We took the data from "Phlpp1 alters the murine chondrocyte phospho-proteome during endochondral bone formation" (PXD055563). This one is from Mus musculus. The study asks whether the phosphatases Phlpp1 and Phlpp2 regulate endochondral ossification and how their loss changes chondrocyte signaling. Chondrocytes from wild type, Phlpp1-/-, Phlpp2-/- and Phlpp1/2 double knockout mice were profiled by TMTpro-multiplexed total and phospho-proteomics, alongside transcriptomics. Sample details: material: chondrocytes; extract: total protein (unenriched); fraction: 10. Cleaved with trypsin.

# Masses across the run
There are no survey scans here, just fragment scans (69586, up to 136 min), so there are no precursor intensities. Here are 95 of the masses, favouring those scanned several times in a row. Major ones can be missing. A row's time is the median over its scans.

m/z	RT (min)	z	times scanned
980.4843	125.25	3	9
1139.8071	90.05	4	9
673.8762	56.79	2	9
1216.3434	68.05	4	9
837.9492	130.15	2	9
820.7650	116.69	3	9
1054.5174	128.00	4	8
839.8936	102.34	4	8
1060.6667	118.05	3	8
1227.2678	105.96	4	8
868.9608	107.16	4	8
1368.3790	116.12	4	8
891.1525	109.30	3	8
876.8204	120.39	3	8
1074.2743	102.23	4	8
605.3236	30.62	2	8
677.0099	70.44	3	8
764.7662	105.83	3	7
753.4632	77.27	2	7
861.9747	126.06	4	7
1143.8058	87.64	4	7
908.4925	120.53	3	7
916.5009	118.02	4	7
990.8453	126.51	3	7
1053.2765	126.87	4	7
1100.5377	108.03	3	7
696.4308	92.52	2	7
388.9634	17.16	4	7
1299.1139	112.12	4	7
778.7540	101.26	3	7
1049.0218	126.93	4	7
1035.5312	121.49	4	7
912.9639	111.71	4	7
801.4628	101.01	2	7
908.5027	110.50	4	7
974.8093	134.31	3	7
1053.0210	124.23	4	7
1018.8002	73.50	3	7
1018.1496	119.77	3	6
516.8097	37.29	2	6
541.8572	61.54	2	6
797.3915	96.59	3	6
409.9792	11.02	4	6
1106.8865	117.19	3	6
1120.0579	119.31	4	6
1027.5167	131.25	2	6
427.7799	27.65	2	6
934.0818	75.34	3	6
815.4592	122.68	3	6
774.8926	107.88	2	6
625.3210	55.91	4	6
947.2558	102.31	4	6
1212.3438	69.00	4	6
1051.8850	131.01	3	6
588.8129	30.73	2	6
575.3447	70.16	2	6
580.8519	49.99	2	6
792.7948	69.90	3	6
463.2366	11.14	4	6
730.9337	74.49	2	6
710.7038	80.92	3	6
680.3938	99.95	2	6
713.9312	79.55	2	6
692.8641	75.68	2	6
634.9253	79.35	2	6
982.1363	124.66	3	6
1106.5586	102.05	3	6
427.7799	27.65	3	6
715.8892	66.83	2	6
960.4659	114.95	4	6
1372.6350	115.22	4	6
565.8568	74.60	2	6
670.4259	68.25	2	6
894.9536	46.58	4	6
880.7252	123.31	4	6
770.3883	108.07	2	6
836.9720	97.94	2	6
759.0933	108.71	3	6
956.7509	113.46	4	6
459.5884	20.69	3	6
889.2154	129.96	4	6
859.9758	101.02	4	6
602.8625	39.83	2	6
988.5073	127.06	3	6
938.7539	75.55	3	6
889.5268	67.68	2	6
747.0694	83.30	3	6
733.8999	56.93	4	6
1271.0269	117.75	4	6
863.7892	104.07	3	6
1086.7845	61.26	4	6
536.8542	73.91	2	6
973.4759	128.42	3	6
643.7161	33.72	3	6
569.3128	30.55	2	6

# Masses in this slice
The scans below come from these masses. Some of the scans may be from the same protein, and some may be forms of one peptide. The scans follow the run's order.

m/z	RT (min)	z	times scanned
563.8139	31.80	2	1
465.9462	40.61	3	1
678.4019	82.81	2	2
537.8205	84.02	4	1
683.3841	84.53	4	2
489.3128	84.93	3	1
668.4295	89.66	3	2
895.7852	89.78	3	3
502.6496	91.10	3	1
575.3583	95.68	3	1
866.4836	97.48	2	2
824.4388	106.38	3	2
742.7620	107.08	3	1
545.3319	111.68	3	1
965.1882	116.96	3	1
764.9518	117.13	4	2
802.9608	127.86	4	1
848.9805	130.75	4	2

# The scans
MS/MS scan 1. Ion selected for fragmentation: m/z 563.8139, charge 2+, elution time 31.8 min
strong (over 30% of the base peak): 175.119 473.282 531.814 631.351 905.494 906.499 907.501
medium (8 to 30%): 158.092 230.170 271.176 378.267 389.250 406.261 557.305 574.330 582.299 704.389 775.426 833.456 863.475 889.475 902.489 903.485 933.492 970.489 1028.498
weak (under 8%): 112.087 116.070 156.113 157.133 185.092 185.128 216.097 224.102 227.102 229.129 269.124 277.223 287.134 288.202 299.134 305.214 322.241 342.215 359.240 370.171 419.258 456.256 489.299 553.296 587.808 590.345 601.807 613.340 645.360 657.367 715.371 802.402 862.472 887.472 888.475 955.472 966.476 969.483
Peak annotations: y1 +R = 175.119; y2 +L = 288.202; y3 +A = 359.240; y4 +N = 473.282; y5 +T = 574.330; b1 +[TMTpro]-T = 406.261; b2 +M[Oxidation] = 553.296; y1-17 = 158.092; y2-17 = 271.176; y3-17 = 342.215; y4-17 = 456.256; y5-17 = 557.305; y6-64 = 657.367; b2-64 = 489.299; b3-64 = 590.345; b4-64 = 704.389; b5-64 = 775.426; a1 = 378.267; precursor-64^2 = 531.814; int(TNA-18) = 269.124; int(TNA) = 287.134; imm(R-17) = 112.087; intact tag = 305.214
Possible peptides: {"[TMTpro]-TM[Oxidation]TNALR": "99%"}
From: 26S proteasome non-ATPase regulatory subunit 3 (Psmd3, P14685)

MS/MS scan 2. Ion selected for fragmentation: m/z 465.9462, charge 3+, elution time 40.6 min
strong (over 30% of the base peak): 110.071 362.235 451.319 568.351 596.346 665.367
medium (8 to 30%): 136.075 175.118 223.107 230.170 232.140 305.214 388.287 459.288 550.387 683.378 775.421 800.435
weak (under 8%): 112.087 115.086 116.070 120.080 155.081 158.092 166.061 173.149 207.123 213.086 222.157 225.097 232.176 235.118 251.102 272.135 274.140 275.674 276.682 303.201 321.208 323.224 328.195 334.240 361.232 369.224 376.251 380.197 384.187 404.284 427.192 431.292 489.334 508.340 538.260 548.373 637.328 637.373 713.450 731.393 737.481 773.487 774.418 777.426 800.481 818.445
Peak annotations: y1 +K[TMTpro] = 451.319; y2 +V = 550.387; y3 +Y = 713.450; y4 +S = 800.481; b1 +[TMTpro]-G = 362.235; b2 +P = 459.288; b3 +H = 596.346; b4 +S = 683.378; b4-18 = 665.367; a1 = 334.240; a2 = 431.292; a3 = 568.351; int(PH-28) = 207.123; int(SY-28) = 223.107; int(HS) = 225.097; int(PH) = 235.118; int(SY) = 251.102; imm(H) = 110.071; imm(Y) = 136.075; intact tag = 305.214
Possible peptides: {"[TMTpro]-GPHSYVK[TMTpro]": "99%"}
From: Lathosterol oxidase (Sc5d, O88822)

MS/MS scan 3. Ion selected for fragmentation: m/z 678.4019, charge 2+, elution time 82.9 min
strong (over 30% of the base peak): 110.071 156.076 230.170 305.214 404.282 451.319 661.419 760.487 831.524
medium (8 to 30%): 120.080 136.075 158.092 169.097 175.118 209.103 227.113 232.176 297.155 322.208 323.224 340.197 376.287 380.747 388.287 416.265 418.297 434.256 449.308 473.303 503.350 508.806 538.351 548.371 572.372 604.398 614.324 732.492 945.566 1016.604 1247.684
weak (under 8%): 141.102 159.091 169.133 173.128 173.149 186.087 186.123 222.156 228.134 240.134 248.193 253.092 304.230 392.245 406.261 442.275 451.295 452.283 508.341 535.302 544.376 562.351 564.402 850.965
Peak annotations: y1 +H = 156.076; y2 +A = 227.113; y3 +L = 340.197; b1 +[TMTpro]-V = 404.282; b2 +V = 503.350; b3 +T = 604.398; b4 +G = 661.419; b5 +V = 760.487; b6 +A = 831.524; b7 +N = 945.566; b8 +A = 1016.604; y2-18 = 209.103; a1 = 376.287; a5 = 732.492; int(AN-28) = 158.092; int(AN) = 186.087; int(GVA) = 228.134; imm(H) = 110.071; intact tag = 305.214
Possible peptides: {"[TMTpro]-VVTGVANALAH": "99%"}
From: Hemoglobin fetal subunit beta (P02081, Bos taurus) (or a close relative), a common contaminant

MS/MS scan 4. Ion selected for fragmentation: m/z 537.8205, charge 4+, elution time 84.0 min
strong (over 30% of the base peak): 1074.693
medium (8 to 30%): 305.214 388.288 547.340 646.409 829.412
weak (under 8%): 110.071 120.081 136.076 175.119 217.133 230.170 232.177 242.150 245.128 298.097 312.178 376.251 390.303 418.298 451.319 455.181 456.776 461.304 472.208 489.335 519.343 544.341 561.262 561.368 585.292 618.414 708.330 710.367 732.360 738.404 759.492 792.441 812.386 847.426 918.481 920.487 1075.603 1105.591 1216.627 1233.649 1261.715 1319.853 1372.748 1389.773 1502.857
Peak annotations: y1 +R = 175.119; y2 +H = 312.178; y3 +C[Carbamidomethyl] = 472.208; y4 +I = 585.292; y5 +F = 732.360; y6 +P = 829.412; y7 +K[TMTpro] = 1261.715; y8 +Q = 1389.773; y9 +L = 1502.857; b1 +[TMTpro]-I = 418.298; b2 +E = 547.340; b3 +V = 646.409; b4 +L = 759.492; b6 +QK[TMTpro] = 1319.853; y3-17 = 455.181; y6-17 = 812.386; y8-17 = 1372.748; a1 = 390.303; a2 = 519.343; a3 = 618.414; int(PF-28) = 217.133; int(LQ) = 242.150; int(PF) = 245.128; int(C[Carbamidomethyl]H) = 298.097; int(QK[TMTpro]) = 561.368; imm(H) = 110.071; imm(F) = 120.081; intact tag = 305.214
Possible peptides: {"[TMTpro]-IEVLQK[TMTpro]PFIC[Carbamidomethyl]HR": "99%"}
From: Peptidyl-prolyl cis-trans isomerase FKBP14 (Fkbp14, P59024)

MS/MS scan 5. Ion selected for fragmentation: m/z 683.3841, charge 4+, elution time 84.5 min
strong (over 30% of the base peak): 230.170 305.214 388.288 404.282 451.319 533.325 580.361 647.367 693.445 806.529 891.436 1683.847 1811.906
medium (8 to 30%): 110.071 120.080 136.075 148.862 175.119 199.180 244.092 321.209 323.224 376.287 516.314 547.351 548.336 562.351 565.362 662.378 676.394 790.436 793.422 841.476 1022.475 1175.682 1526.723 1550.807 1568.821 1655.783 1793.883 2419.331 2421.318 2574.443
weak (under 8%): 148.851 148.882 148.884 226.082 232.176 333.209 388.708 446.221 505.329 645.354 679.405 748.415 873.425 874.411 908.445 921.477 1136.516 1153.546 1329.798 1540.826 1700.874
Peak annotations: y1 +K[TMTpro] = 451.319; y2 +E = 580.361; y3 +L = 693.445; y4 +L = 806.529; b1 +[TMTpro]-V = 404.282; b2 +E = 533.325; b3 +N = 647.367; b5 +ED = 891.436; b6 +M = 1022.475; b7 +N = 1136.516; b8 +K[TMTpro] = 1568.821; b9 +D = 1683.847; b10 +Q = 1811.906; y2-18 = 562.351; b5-18 = 873.425; b5-17 = 874.411; b8-18 = 1550.807; b10-18 = 1793.883; a1 = 376.287; a2 = 505.329; a8 = 1540.826; int(EN-18) = 226.082; int(EN) = 244.092; int(NK[TMTpro]) = 547.351; int(K[TMTpro]D) = 548.336; int(NK[TMTpro]D) = 662.378; int(K[TMTpro]DQ) = 676.394; int(NK[TMTpro]DQ) = 790.436; int(DMNK[TMTpro]) = 793.422; intact tag = 305.214
Possible peptides: {"[TMTpro]-VENEDMNK[TMTpro]DQILLEK[TMTpro]": "99%"}
From: Septin-2 (Septin2, P42208)

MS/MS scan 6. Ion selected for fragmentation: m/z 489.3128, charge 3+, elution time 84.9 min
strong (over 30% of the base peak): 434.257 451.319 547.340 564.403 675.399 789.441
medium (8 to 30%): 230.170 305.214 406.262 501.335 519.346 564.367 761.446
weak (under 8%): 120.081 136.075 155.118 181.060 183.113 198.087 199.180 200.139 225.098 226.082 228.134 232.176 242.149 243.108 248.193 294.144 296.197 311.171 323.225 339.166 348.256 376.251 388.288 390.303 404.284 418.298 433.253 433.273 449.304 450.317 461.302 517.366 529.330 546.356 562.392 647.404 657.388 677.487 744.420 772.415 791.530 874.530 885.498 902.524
Peak annotations: y1 +K[TMTpro] = 451.319; y2 +I = 564.403; y3 +L = 677.487; y4 +N = 791.530; b1 +[TMTpro]-E = 434.257; b2 +I = 547.340; b3 +Q = 675.399; b4 +N = 789.441; b5 +L = 902.524; b2-18 = 529.330; b3-18 = 657.388; b4-17 = 772.415; b5-17 = 885.498; a1 = 406.262; a2 = 519.346; a3 = 647.404; a4 = 761.446; a5 = 874.530; int(NL-28) = 200.139; int(NL) = 228.134; int(IQ) = 242.149; int(QN) = 243.108; intact tag = 305.214
Possible peptides: {"[TMTpro]-EIQNLIK[TMTpro]": "99%"}
From: Isochorismatase domain-containing protein 1 (Isoc1, Q91V64)

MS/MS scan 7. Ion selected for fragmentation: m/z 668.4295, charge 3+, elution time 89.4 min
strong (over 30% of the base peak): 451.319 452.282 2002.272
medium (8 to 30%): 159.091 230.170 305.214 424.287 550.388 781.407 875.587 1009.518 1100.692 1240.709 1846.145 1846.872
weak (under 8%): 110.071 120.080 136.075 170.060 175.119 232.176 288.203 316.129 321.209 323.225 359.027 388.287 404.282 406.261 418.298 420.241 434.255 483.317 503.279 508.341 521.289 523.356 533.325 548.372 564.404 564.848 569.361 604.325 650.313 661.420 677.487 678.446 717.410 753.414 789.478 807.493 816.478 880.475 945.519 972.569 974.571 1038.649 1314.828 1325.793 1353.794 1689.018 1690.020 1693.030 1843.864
Peak annotations: y1 +K[TMTpro] = 451.319; y2 +L = 564.404; y3 +L = 677.487; y5 +PT = 875.587; y6 +Y = 1038.649; b1 +[TMTpro]-L = 418.298; b2 +D = 533.325; b3^2 +K[TMTpro] = 483.317; b4^2 +Y = 564.848; imm(Y) = 136.075; intact tag = 305.214
Possible peptides: {"[TMTpro]-LDK[TMTpro]YPTLLK[TMTpro]": "90%"}
From: Rho guanine nucleotide exchange factor 7 (Arhgef7, Q9ES28)
Further peaks fit a co-eluting peptide: [TMTpro]-ESM[Oxidation]LVEWEQVK[TMTpro], 3+, precursor 668.03. Ions: b2 = 521.289; y2 = 550.388; y3 = 678.446; b4 = 781.407; y4 = 807.493; b5 = 880.475; b6 = 1009.518

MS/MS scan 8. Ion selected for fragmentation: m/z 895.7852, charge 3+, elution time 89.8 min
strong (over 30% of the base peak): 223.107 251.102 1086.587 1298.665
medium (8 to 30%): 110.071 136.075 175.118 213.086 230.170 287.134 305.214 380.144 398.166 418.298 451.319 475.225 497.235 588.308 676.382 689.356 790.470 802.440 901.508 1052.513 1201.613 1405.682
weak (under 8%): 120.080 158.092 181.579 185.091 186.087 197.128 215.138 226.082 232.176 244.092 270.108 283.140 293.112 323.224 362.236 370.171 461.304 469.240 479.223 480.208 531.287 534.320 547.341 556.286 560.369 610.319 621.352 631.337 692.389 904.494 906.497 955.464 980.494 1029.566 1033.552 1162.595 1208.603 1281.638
Peak annotations: y1 +R = 175.118; y4 +FYA = 556.286; y8 = 955.464; y9 +P = 1052.513; y11 +GV = 1208.603; b3 +[TMTpro]-ASA = 534.320; b4 +S = 621.352; b5 +A = 692.389; b9 = 980.494; y1-17 = 158.092; imm(F) = 120.080; imm(Y) = 136.075; intact tag = 305.214
Possible peptides: {"[TMTpro]-ASASASGSGPASELGVPGQVDFYAR": "90%"}
From: [Pyruvate dehydrogenase (acetyl-transferring)] kinase isozyme 1, mitochondrial (Pdk1, Q8BFP9)

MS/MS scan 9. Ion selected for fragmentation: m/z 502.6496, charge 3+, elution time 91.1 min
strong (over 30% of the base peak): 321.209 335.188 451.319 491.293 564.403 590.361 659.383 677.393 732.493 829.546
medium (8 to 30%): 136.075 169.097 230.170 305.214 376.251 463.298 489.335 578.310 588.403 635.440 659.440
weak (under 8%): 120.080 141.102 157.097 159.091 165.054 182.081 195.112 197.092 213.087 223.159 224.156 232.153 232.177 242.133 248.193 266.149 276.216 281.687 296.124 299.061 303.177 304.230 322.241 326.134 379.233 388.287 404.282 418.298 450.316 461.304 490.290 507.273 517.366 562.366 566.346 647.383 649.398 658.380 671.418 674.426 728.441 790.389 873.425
Peak annotations: y1 +K[TMTpro] = 451.319; y2 +L = 564.403; y3 +A = 635.440; y4 +P = 732.493; y5 +P = 829.546; b1 +[TMTpro]-W = 491.293; b2 +V = 590.361; b3 +S = 677.393; b3-18 = 659.383; a1 = 463.298; a2 = 562.366; a3 = 649.398; int(PA-28) = 141.102; int(PA) = 169.097; int(PP) = 195.112; int(PPA) = 266.149; int(PPAL) = 379.233; imm(W) = 159.091; intact tag = 305.214
Possible peptides: {"[TMTpro]-WVSPPALK[TMTpro]": "99%"}
From: Cytokine receptor-like factor 1 (Crlf1, Q9JM58)

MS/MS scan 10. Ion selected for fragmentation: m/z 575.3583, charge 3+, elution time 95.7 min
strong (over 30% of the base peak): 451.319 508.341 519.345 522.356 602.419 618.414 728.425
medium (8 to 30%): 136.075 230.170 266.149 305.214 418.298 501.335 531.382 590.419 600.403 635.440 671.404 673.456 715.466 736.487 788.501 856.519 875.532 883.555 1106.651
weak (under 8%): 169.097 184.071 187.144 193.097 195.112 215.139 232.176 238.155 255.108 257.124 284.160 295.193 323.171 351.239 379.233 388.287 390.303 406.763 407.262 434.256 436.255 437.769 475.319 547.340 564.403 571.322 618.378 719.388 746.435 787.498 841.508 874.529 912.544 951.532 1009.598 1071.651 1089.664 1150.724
Peak annotations: y1 +K[TMTpro] = 451.319; y2 +G = 508.341; y3 +Y = 671.404; y4 +G = 728.425; y5 +L = 841.508; y6 +A = 912.544; y7 +P = 1009.598; y8 +P = 1106.651; b1 +[TMTpro]-L = 418.298; b2 +T = 519.345; b3 +V = 618.414; b4 +P = 715.466; b6 +PA = 883.555; b2-18 = 501.335; b3-18 = 600.403; a1 = 390.303; a3 = 590.419; int(PA) = 169.097; int(PP) = 195.112; int(PPA) = 266.149; int(PPAL) = 379.233; int(PPALG) = 436.255; imm(Y) = 136.075; intact tag = 305.214
Possible peptides: {"[TMTpro]-LTVPPALGYGK[TMTpro]": "99%"}
From: Peptidyl-prolyl cis-trans isomerase FKBP14 (Fkbp14, P59024)
Further peaks fit a co-eluting peptide: [TMTpro]-IIAANSITLAK[TMTpro], 3+, precursor 575.04. Ions: y2 = 522.356; b2 = 531.382; b3 = 602.419; y3 = 635.440; b4 = 673.456; y4 = 736.487; b5 = 787.498; b6 = 874.529

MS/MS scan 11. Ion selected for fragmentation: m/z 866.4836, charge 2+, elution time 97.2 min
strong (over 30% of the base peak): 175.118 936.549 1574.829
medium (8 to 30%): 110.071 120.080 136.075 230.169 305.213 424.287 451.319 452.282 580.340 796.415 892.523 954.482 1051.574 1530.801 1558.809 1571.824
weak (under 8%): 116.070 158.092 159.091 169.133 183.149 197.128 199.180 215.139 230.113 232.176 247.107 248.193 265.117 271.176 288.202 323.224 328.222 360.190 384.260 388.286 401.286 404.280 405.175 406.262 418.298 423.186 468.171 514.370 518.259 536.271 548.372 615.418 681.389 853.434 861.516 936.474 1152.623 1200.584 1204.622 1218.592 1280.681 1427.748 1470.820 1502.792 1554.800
Peak annotations: y1 +R = 175.118; y2 +I = 288.202; y3 +I = 401.286; y4 +L = 514.370; y5 +T = 615.418; y8 +GTY = 936.549; y9 +D = 1051.574; y10 +T = 1152.623; y11 +Q = 1280.681; b1 +[TMTpro]-F = 452.282; b2 +Q = 580.340; b3 +T = 681.389; b4 +D = 796.415; b5 +G = 853.434; b6 +T = 954.482; b8 +YT = 1218.592; y1-17 = 158.092; y2-17 = 271.176; y3-17 = 384.260; y7-18 = 861.516; b6-18 = 936.474; b8-18 = 1200.584; a1 = 424.287; int(TL-18) = 197.128; int(TL) = 215.139; int(QT) = 230.113; int(TY-18) = 247.107; int(TY) = 265.117; int(TLI) = 328.222; int(GTYT) = 423.186; imm(F) = 120.080; imm(Y) = 136.075; intact tag = 305.213
Possible peptides: {"[TMTpro]-FQTDGTYTLIIR": "99%"}
From: 26S proteasome non-ATPase regulatory subunit 3 (Psmd3, P14685)

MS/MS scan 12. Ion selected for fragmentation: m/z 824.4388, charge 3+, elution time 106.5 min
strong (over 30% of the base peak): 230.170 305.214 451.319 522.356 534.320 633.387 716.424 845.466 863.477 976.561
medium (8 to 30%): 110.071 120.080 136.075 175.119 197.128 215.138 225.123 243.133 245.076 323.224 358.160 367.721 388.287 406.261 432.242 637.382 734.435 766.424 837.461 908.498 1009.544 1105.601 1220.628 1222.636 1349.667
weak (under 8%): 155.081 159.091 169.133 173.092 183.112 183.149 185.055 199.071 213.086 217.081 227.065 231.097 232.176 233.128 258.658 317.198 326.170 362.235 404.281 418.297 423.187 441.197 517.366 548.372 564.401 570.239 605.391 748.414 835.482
Peak annotations: y1 +K[TMTpro] = 451.319; y2 +A = 522.356; y3 +D = 637.382; y4 +E = 766.424; y5 +A = 837.461; y6 +A = 908.498; y7 +T = 1009.544; b1 +[TMTpro]-T = 406.261; b2 +Q = 534.320; b3 +V = 633.387; b4 +T = 734.435; b5 +E = 863.477; b6 +L = 976.561; b7 +E = 1105.601; b8 +D = 1220.628; b9 +E = 1349.667; y4-18 = 748.414; b4-18 = 716.424; b5-18 = 845.466; a3 = 605.391; a5 = 835.482; int(TA-18) = 155.081; int(TA) = 173.092; int(LT-18) = 197.128; int(TE-18) = 213.086; int(LT) = 215.138; int(ED-28) = 217.081; int(EL-18) = 225.123; int(ED-18) = 227.065; int(TE) = 231.097; int(EL) = 243.133; int(ED) = 245.076; int(LED) = 358.160; intact tag = 305.214
Possible peptides: {"[TMTpro]-TQVTELEDELTAAEDAK[TMTpro]": "99%"}
From: Myosin-14 (Myh14, Q6URW6)

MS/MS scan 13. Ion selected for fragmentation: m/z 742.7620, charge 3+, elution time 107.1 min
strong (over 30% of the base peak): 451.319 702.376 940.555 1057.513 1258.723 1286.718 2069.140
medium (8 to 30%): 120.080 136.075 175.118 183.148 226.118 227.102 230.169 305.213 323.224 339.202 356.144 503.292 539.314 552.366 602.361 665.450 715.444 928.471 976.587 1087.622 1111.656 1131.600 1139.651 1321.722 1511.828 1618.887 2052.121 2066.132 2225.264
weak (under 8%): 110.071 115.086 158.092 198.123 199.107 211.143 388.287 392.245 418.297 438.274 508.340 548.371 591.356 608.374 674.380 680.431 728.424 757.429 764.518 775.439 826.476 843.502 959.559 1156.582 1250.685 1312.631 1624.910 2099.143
Peak annotations: y1 +R = 175.118; y5 = 503.292; y6 +V = 602.361; y7 +I = 715.444; y8 +Q = 843.502; y9 +P = 940.555; y10 +F = 1087.622; y11 +Y = 1250.685; y12 +A = 1321.722; y15 +PSI = 1618.887; b6 = 976.587; b7 +Y = 1139.651; b8 +F = 1286.718; b10 +PQ = 1511.828; b11 +I = 1624.910; y1-17 = 158.092; y8-17 = 826.476; b2-17 = 591.356; b4-17 = 775.439; b6-17 = 959.559; a7 = 1111.656; a8 = 1258.723; int(PQI) = 339.202; imm(F) = 120.080; imm(Y) = 136.075; intact tag = 305.213
Possible peptides: {"[TMTpro]-FRPSIAYFPQIVSVAAR": "99%"}
From: Isochorismatase domain-containing protein 2A (Isoc2a, P85094)
Further peaks fit a co-eluting peptide: [TMTpro]-SFYPEEVSSMVLTK[TMTpro], 3+, precursor 742.41. Ions: y1 = 451.319; b2 = 539.314; y2 = 552.366; y3 = 665.450; b3 = 702.376; y4 = 764.518; b5 = 928.471; b6 = 1057.513; b7 = 1156.582

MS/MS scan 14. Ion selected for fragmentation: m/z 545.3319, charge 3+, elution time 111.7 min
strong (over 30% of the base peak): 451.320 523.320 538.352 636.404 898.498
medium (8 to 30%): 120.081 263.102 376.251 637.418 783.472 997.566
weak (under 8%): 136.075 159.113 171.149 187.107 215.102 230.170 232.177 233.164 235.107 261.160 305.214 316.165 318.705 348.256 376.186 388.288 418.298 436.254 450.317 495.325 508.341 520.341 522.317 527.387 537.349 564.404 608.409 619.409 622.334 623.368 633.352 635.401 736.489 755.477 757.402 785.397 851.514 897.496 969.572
Peak annotations: y1 +K[TMTpro] = 451.320; y2 +S = 538.352; y3 +V = 637.418; y4 +V = 736.489; y5 +D = 851.514; b1 +[TMTpro]-A = 376.251; b2 +F = 523.320; b3 +L = 636.404; b4 +F = 783.472; b5 +D = 898.498; b6 +V = 997.566; y2-18 = 520.341; y3-18 = 619.409; a1 = 348.256; a2 = 495.325; a3 = 608.409; a4 = 755.477; a6 = 969.572; int(VS-28) = 159.113; int(VS) = 187.107; int(DV) = 215.102; int(FL-28) = 233.164; int(FD-28) = 235.107; int(FL) = 261.160; int(FD) = 263.102; int(LFD) = 376.186; imm(F) = 120.081; intact tag = 305.214
Possible peptides: {"[TMTpro]-AFLFDVVSK[TMTpro]": "99%"}
From: Ras-related GTP-binding protein C (Rragc, Q99K70) (or a close relative)

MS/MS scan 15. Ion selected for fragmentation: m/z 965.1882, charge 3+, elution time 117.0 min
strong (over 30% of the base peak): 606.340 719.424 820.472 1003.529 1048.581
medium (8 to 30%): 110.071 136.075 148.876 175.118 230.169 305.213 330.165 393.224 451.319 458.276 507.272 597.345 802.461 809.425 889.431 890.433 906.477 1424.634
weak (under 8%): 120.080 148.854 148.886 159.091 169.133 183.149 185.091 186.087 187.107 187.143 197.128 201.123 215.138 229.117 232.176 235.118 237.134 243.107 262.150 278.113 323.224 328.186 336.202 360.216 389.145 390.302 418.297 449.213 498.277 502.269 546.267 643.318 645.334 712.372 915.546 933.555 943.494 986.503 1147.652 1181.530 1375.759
Peak annotations: y1 +R = 175.118; y2 +S = 262.150; y4 +HV = 498.277; y5 +V = 597.345; y6 +D = 712.372; y7 +P = 809.425; y8 +P = 906.477; y9 +P = 1003.529; y9^2 = 502.269; b2 +[TMTpro]-SD = 507.272; b3 +V = 606.340; b4 +L = 719.424; b5 +T = 820.472; b6 +L = 933.555; b7 +D = 1048.581; b8 +V = 1147.652; b10 +LD = 1375.759; y9-17 = 986.503; b5-18 = 802.461; b6-18 = 915.546; int(VS) = 187.107; int(LT-28) = 187.143; int(LT-18) = 197.128; int(VT) = 201.123; int(LT) = 215.138; int(LD) = 229.117; int(VH) = 237.134; int(DVL) = 328.186; int(TLD) = 330.165; int(VHV) = 336.202; int(PDVH) = 449.213; int(PPDVH) = 546.267; int(PPPDVH) = 643.318; int(PPDVHV) = 645.334; imm(H) = 110.071; intact tag = 305.213
Possible peptides: {"[TMTpro]-SDVLTLDVLDVVTTDPPPDVHVSR": "99%"}
From: Cytokine receptor-like factor 1 (Crlf1, Q9JM58)

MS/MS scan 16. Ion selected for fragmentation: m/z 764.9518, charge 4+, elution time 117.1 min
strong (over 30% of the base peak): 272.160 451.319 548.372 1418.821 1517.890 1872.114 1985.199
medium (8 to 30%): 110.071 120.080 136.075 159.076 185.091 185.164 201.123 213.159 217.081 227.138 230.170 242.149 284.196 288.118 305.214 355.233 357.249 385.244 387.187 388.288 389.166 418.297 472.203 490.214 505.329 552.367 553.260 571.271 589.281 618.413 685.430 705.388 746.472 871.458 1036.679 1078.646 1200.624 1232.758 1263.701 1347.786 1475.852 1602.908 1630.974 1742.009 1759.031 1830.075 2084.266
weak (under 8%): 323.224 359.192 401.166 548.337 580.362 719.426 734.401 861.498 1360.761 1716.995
Peak annotations: y1 +K[TMTpro] = 451.319; y2 +P = 548.372; y3 +H = 685.430; y5 +K[TMTpro]D = 1232.758; y6 +D = 1347.786; y7 +A = 1418.821; y8 +V = 1517.890; y9 +L = 1630.974; y10 +Q = 1759.031; y11 +L = 1872.114; y12 +L = 1985.199; y13 +V = 2084.266; b2 +TG = 159.076; b3 +I = 272.160; b4 +I = 385.244; y10-17 = 1742.009; a4 = 357.249; int(IV-28) = 185.164; int(VT) = 201.123; int(IV) = 213.159; int(SE) = 217.081; int(LQ) = 242.149; int(GII) = 284.196; int(SEA) = 288.118; int(LLQ) = 355.233; int(SEAV) = 387.187; int(TSEA) = 389.166; int(DK[TMTpro]) = 548.337; int(ADK[TMTpro]D) = 734.401; imm(H) = 110.071; intact tag = 305.214
Possible peptides: {"TGIIVTTSEAVLLQLVADK[TMTpro]DHPK[TMTpro]": "99%"}
From: Isochorismatase domain-containing protein 1 (Isoc1, Q91V64)

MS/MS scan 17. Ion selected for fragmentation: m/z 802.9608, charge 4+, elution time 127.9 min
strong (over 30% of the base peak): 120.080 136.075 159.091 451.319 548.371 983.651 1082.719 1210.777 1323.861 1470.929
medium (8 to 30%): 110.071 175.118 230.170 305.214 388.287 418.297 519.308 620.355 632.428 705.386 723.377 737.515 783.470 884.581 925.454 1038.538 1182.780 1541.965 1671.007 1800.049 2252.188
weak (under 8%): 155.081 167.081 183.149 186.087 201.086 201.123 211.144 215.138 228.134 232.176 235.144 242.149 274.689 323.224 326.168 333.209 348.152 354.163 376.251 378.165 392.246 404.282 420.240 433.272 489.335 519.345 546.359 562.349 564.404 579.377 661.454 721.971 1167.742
Peak annotations: y1 +K[TMTpro] = 451.319; y2 +P = 548.371; y2^2 = 274.689; y3 +L = 661.454; y9^2 = 705.386; b1 +[TMTpro]-K[TMTpro] = 737.515; b2 +F = 884.581; b3 +V = 983.651; b4 +V = 1082.719; b5 +Q = 1210.777; b6 +L = 1323.861; b7 +F = 1470.929; b8 +A = 1541.965; b9 +E = 1671.007; b10 +E = 1800.049; a5 = 1182.780; int(LP-28) = 183.149; int(GQ) = 186.087; int(AE) = 201.086; int(LP) = 211.144; int(VQ) = 228.134; int(QL) = 242.149; int(DLP) = 326.168; int(FAE) = 348.152; int(YVD) = 378.165; imm(F) = 120.080; imm(Y) = 136.075; imm(W) = 159.091; intact tag = 305.214
Possible peptides: {"[TMTpro]-K[TMTpro]FVVQLFAEEWGQYVDLPK[TMTpro]": "99%"}
From: Isochorismatase domain-containing protein 1 (Isoc1, Q91V64)

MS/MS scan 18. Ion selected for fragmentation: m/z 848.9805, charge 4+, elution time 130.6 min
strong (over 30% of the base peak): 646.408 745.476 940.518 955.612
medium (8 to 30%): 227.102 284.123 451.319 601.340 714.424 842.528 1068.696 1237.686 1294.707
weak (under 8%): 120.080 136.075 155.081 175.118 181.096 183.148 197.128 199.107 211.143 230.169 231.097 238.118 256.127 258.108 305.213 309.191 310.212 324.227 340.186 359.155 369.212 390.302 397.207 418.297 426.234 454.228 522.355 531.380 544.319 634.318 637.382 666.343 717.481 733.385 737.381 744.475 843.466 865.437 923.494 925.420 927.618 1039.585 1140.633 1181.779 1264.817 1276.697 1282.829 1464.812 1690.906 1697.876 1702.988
Peak annotations: y1 +R = 175.118; y5 = 544.319; y6 +G = 601.340; y7 +L = 714.424; y8 +E = 843.466; y9 +P = 940.518; y10 +V = 1039.585; y11 +T = 1140.633; y12 +P = 1237.686; y13 +G = 1294.707; y15 +GL = 1464.812; y17 +PE = 1690.906; b1 +[TMTpro]-L = 418.297; b2 +L = 531.380; b3 +D = 646.408; b4 +V = 745.476; b5 +P = 842.528; b6 +I = 955.612; b7 +L = 1068.696; b8 +L = 1181.779; b9 +T = 1282.829; b12 +EQY = 1702.988; y9-17 = 923.494; y13-18 = 1276.697; b9-18 = 1264.817; a1 = 390.302; a4 = 717.481; a6 = 927.618; int(GP) = 155.081; int(PT-18) = 181.096; int(PI-28) = 183.148; int(VP) = 197.128; int(PT) = 199.107; int(PI) = 211.143; int(PE) = 227.102; int(TE) = 231.097; int(GPT-18) = 238.118; int(GPT) = 256.127; int(EQ) = 258.108; int(PEG) = 284.123; int(VPI) = 310.212; int(PIL) = 324.227; int(PEL) = 340.186; int(TEQ) = 359.155; int(LGPT) = 369.212; int(PEGL) = 397.207; int(PEGLG) = 454.228; imm(Y) = 136.075; intact tag = 305.213
Possible peptides: {"[TMTpro]-LLDVPILLTEQYPEGLGPTVPELGAQGIR": "99%"}
From: Isochorismatase domain-containing protein 2A (Isoc2a, P85094)

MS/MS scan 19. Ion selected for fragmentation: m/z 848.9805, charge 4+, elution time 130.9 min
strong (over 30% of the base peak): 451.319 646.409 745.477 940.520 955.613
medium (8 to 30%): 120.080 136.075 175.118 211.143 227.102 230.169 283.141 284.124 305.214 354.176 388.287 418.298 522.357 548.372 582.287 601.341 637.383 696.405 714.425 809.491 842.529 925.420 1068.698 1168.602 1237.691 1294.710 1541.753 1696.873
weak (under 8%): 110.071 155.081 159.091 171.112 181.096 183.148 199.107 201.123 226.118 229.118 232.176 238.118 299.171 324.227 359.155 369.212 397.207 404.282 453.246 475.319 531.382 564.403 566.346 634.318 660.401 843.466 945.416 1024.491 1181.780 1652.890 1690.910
Same precursor as scan 18 and at about the same time. Recurring here: that scan's y1, y6, y7, y8, y9, y12, y13 and y17.
Peak annotations: y1 +R = 175.118; y6 = 601.341; y7 +L = 714.425; y8 +E = 843.466; y9 +P = 940.520; y12 +PTV = 1237.691; y13 +G = 1294.710; y17 = 1690.910; b1 +[TMTpro]-L = 418.298; b2 +L = 531.382; b3 +D = 646.409; b4 +V = 745.477; b5 +P = 842.529; b6 +I = 955.613; b7 +L = 1068.698; b8 +L = 1181.780; int(GP) = 155.081; int(GL) = 171.112; int(PT-18) = 181.096; int(PI-28) = 183.148; int(PT) = 199.107; int(TV) = 201.123; int(PI) = 211.143; int(PE) = 227.102; int(LD) = 229.118; int(PEG) = 284.124; int(QGI) = 299.171; int(PIL) = 324.227; int(TEQ) = 359.155; int(LGPT) = 369.212; int(PEGL) = 397.207; imm(Y) = 136.075; intact tag = 305.214
Possible peptides: {"[TMTpro]-LLDVPILLTEQYPEGLGPTVPELGAQGIR": "99%"}
From: Isochorismatase domain-containing protein 2A (Isoc2a, P85094)

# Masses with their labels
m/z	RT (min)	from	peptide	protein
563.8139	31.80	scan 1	[TMTpro]-TM[Oxidation]TNALR	Psmd3
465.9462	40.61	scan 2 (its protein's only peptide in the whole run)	[TMTpro]-GPHSYVK[TMTpro]	Sc5d (rests on one peptide)
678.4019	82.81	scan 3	[TMTpro]-VVTGVANALAH	Hemoglobin fetal subunit beta (P02081) of Bos taurus (or a close relative), a contaminant
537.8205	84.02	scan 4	[TMTpro]-IEVLQK[TMTpro]PFIC[Carbamidomethyl]HR	Fkbp14
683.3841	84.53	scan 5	[TMTpro]-VENEDMNK[TMTpro]DQILLEK[TMTpro]	Septin2
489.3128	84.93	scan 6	[TMTpro]-EIQNLIK[TMTpro]	Isoc1
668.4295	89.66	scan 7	[TMTpro]-LDK[TMTpro]YPTLLK[TMTpro]	Arhgef7
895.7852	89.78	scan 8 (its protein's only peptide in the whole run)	[TMTpro]-ASASASGSGPASELGVPGQVDFYAR	Pdk1 (rests on one peptide)
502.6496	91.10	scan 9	[TMTpro]-WVSPPALK[TMTpro]	Crlf1
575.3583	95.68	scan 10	[TMTpro]-LTVPPALGYGK[TMTpro]	Fkbp14
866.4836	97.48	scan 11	[TMTpro]-FQTDGTYTLIIR	Psmd3
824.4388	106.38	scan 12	[TMTpro]-TQVTELEDELTAAEDAK[TMTpro]	Myh14
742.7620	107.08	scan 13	[TMTpro]-FRPSIAYFPQIVSVAAR	Isoc2a
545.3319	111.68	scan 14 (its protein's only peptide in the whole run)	[TMTpro]-AFLFDVVSK[TMTpro]	Rragc (or a close relative) (rests on one peptide)
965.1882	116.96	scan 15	[TMTpro]-SDVLTLDVLDVVTTDPPPDVHVSR	Crlf1
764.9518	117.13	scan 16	TGIIVTTSEAVLLQLVADK[TMTpro]DHPK[TMTpro]	Isoc1
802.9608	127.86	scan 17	[TMTpro]-K[TMTpro]FVVQLFAEEWGQYVDLPK[TMTpro]	Isoc1
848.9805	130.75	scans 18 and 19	[TMTpro]-LLDVPILLTEQYPEGLGPTVPELGAQGIR	Isoc2a

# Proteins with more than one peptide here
- Scans 1 and 11: 2 peptides of 26S proteasome non-ATPase regulatory subunit 3 (Psmd3, P14685). These scans cover residues 304-310 and 382-393 of its 530 residues.
- Scans 4 and 10: 2 peptides of Peptidyl-prolyl cis-trans isomerase FKBP14 (Fkbp14, P59024). These scans cover residues 29-40 and 103-113 of its 211 residues.
- Scans 6, 16 and 17: 3 peptides of Isochorismatase domain-containing protein 1 (Isoc1, Q91V64). These scans cover residues 66-84, 254-276 and 279-285 of its 297 residues.
- Scans 9 and 15: 2 peptides of Cytokine receptor-like factor 1 (Crlf1, Q9JM58). These scans cover residues 225-248 and 260-267 of its 425 residues.
- Scans 13, 18 and 19: 2 peptides of Isochorismatase domain-containing protein 2A (Isoc2a, P85094). These scans cover residues 27-43 and 50-78 of its 206 residues.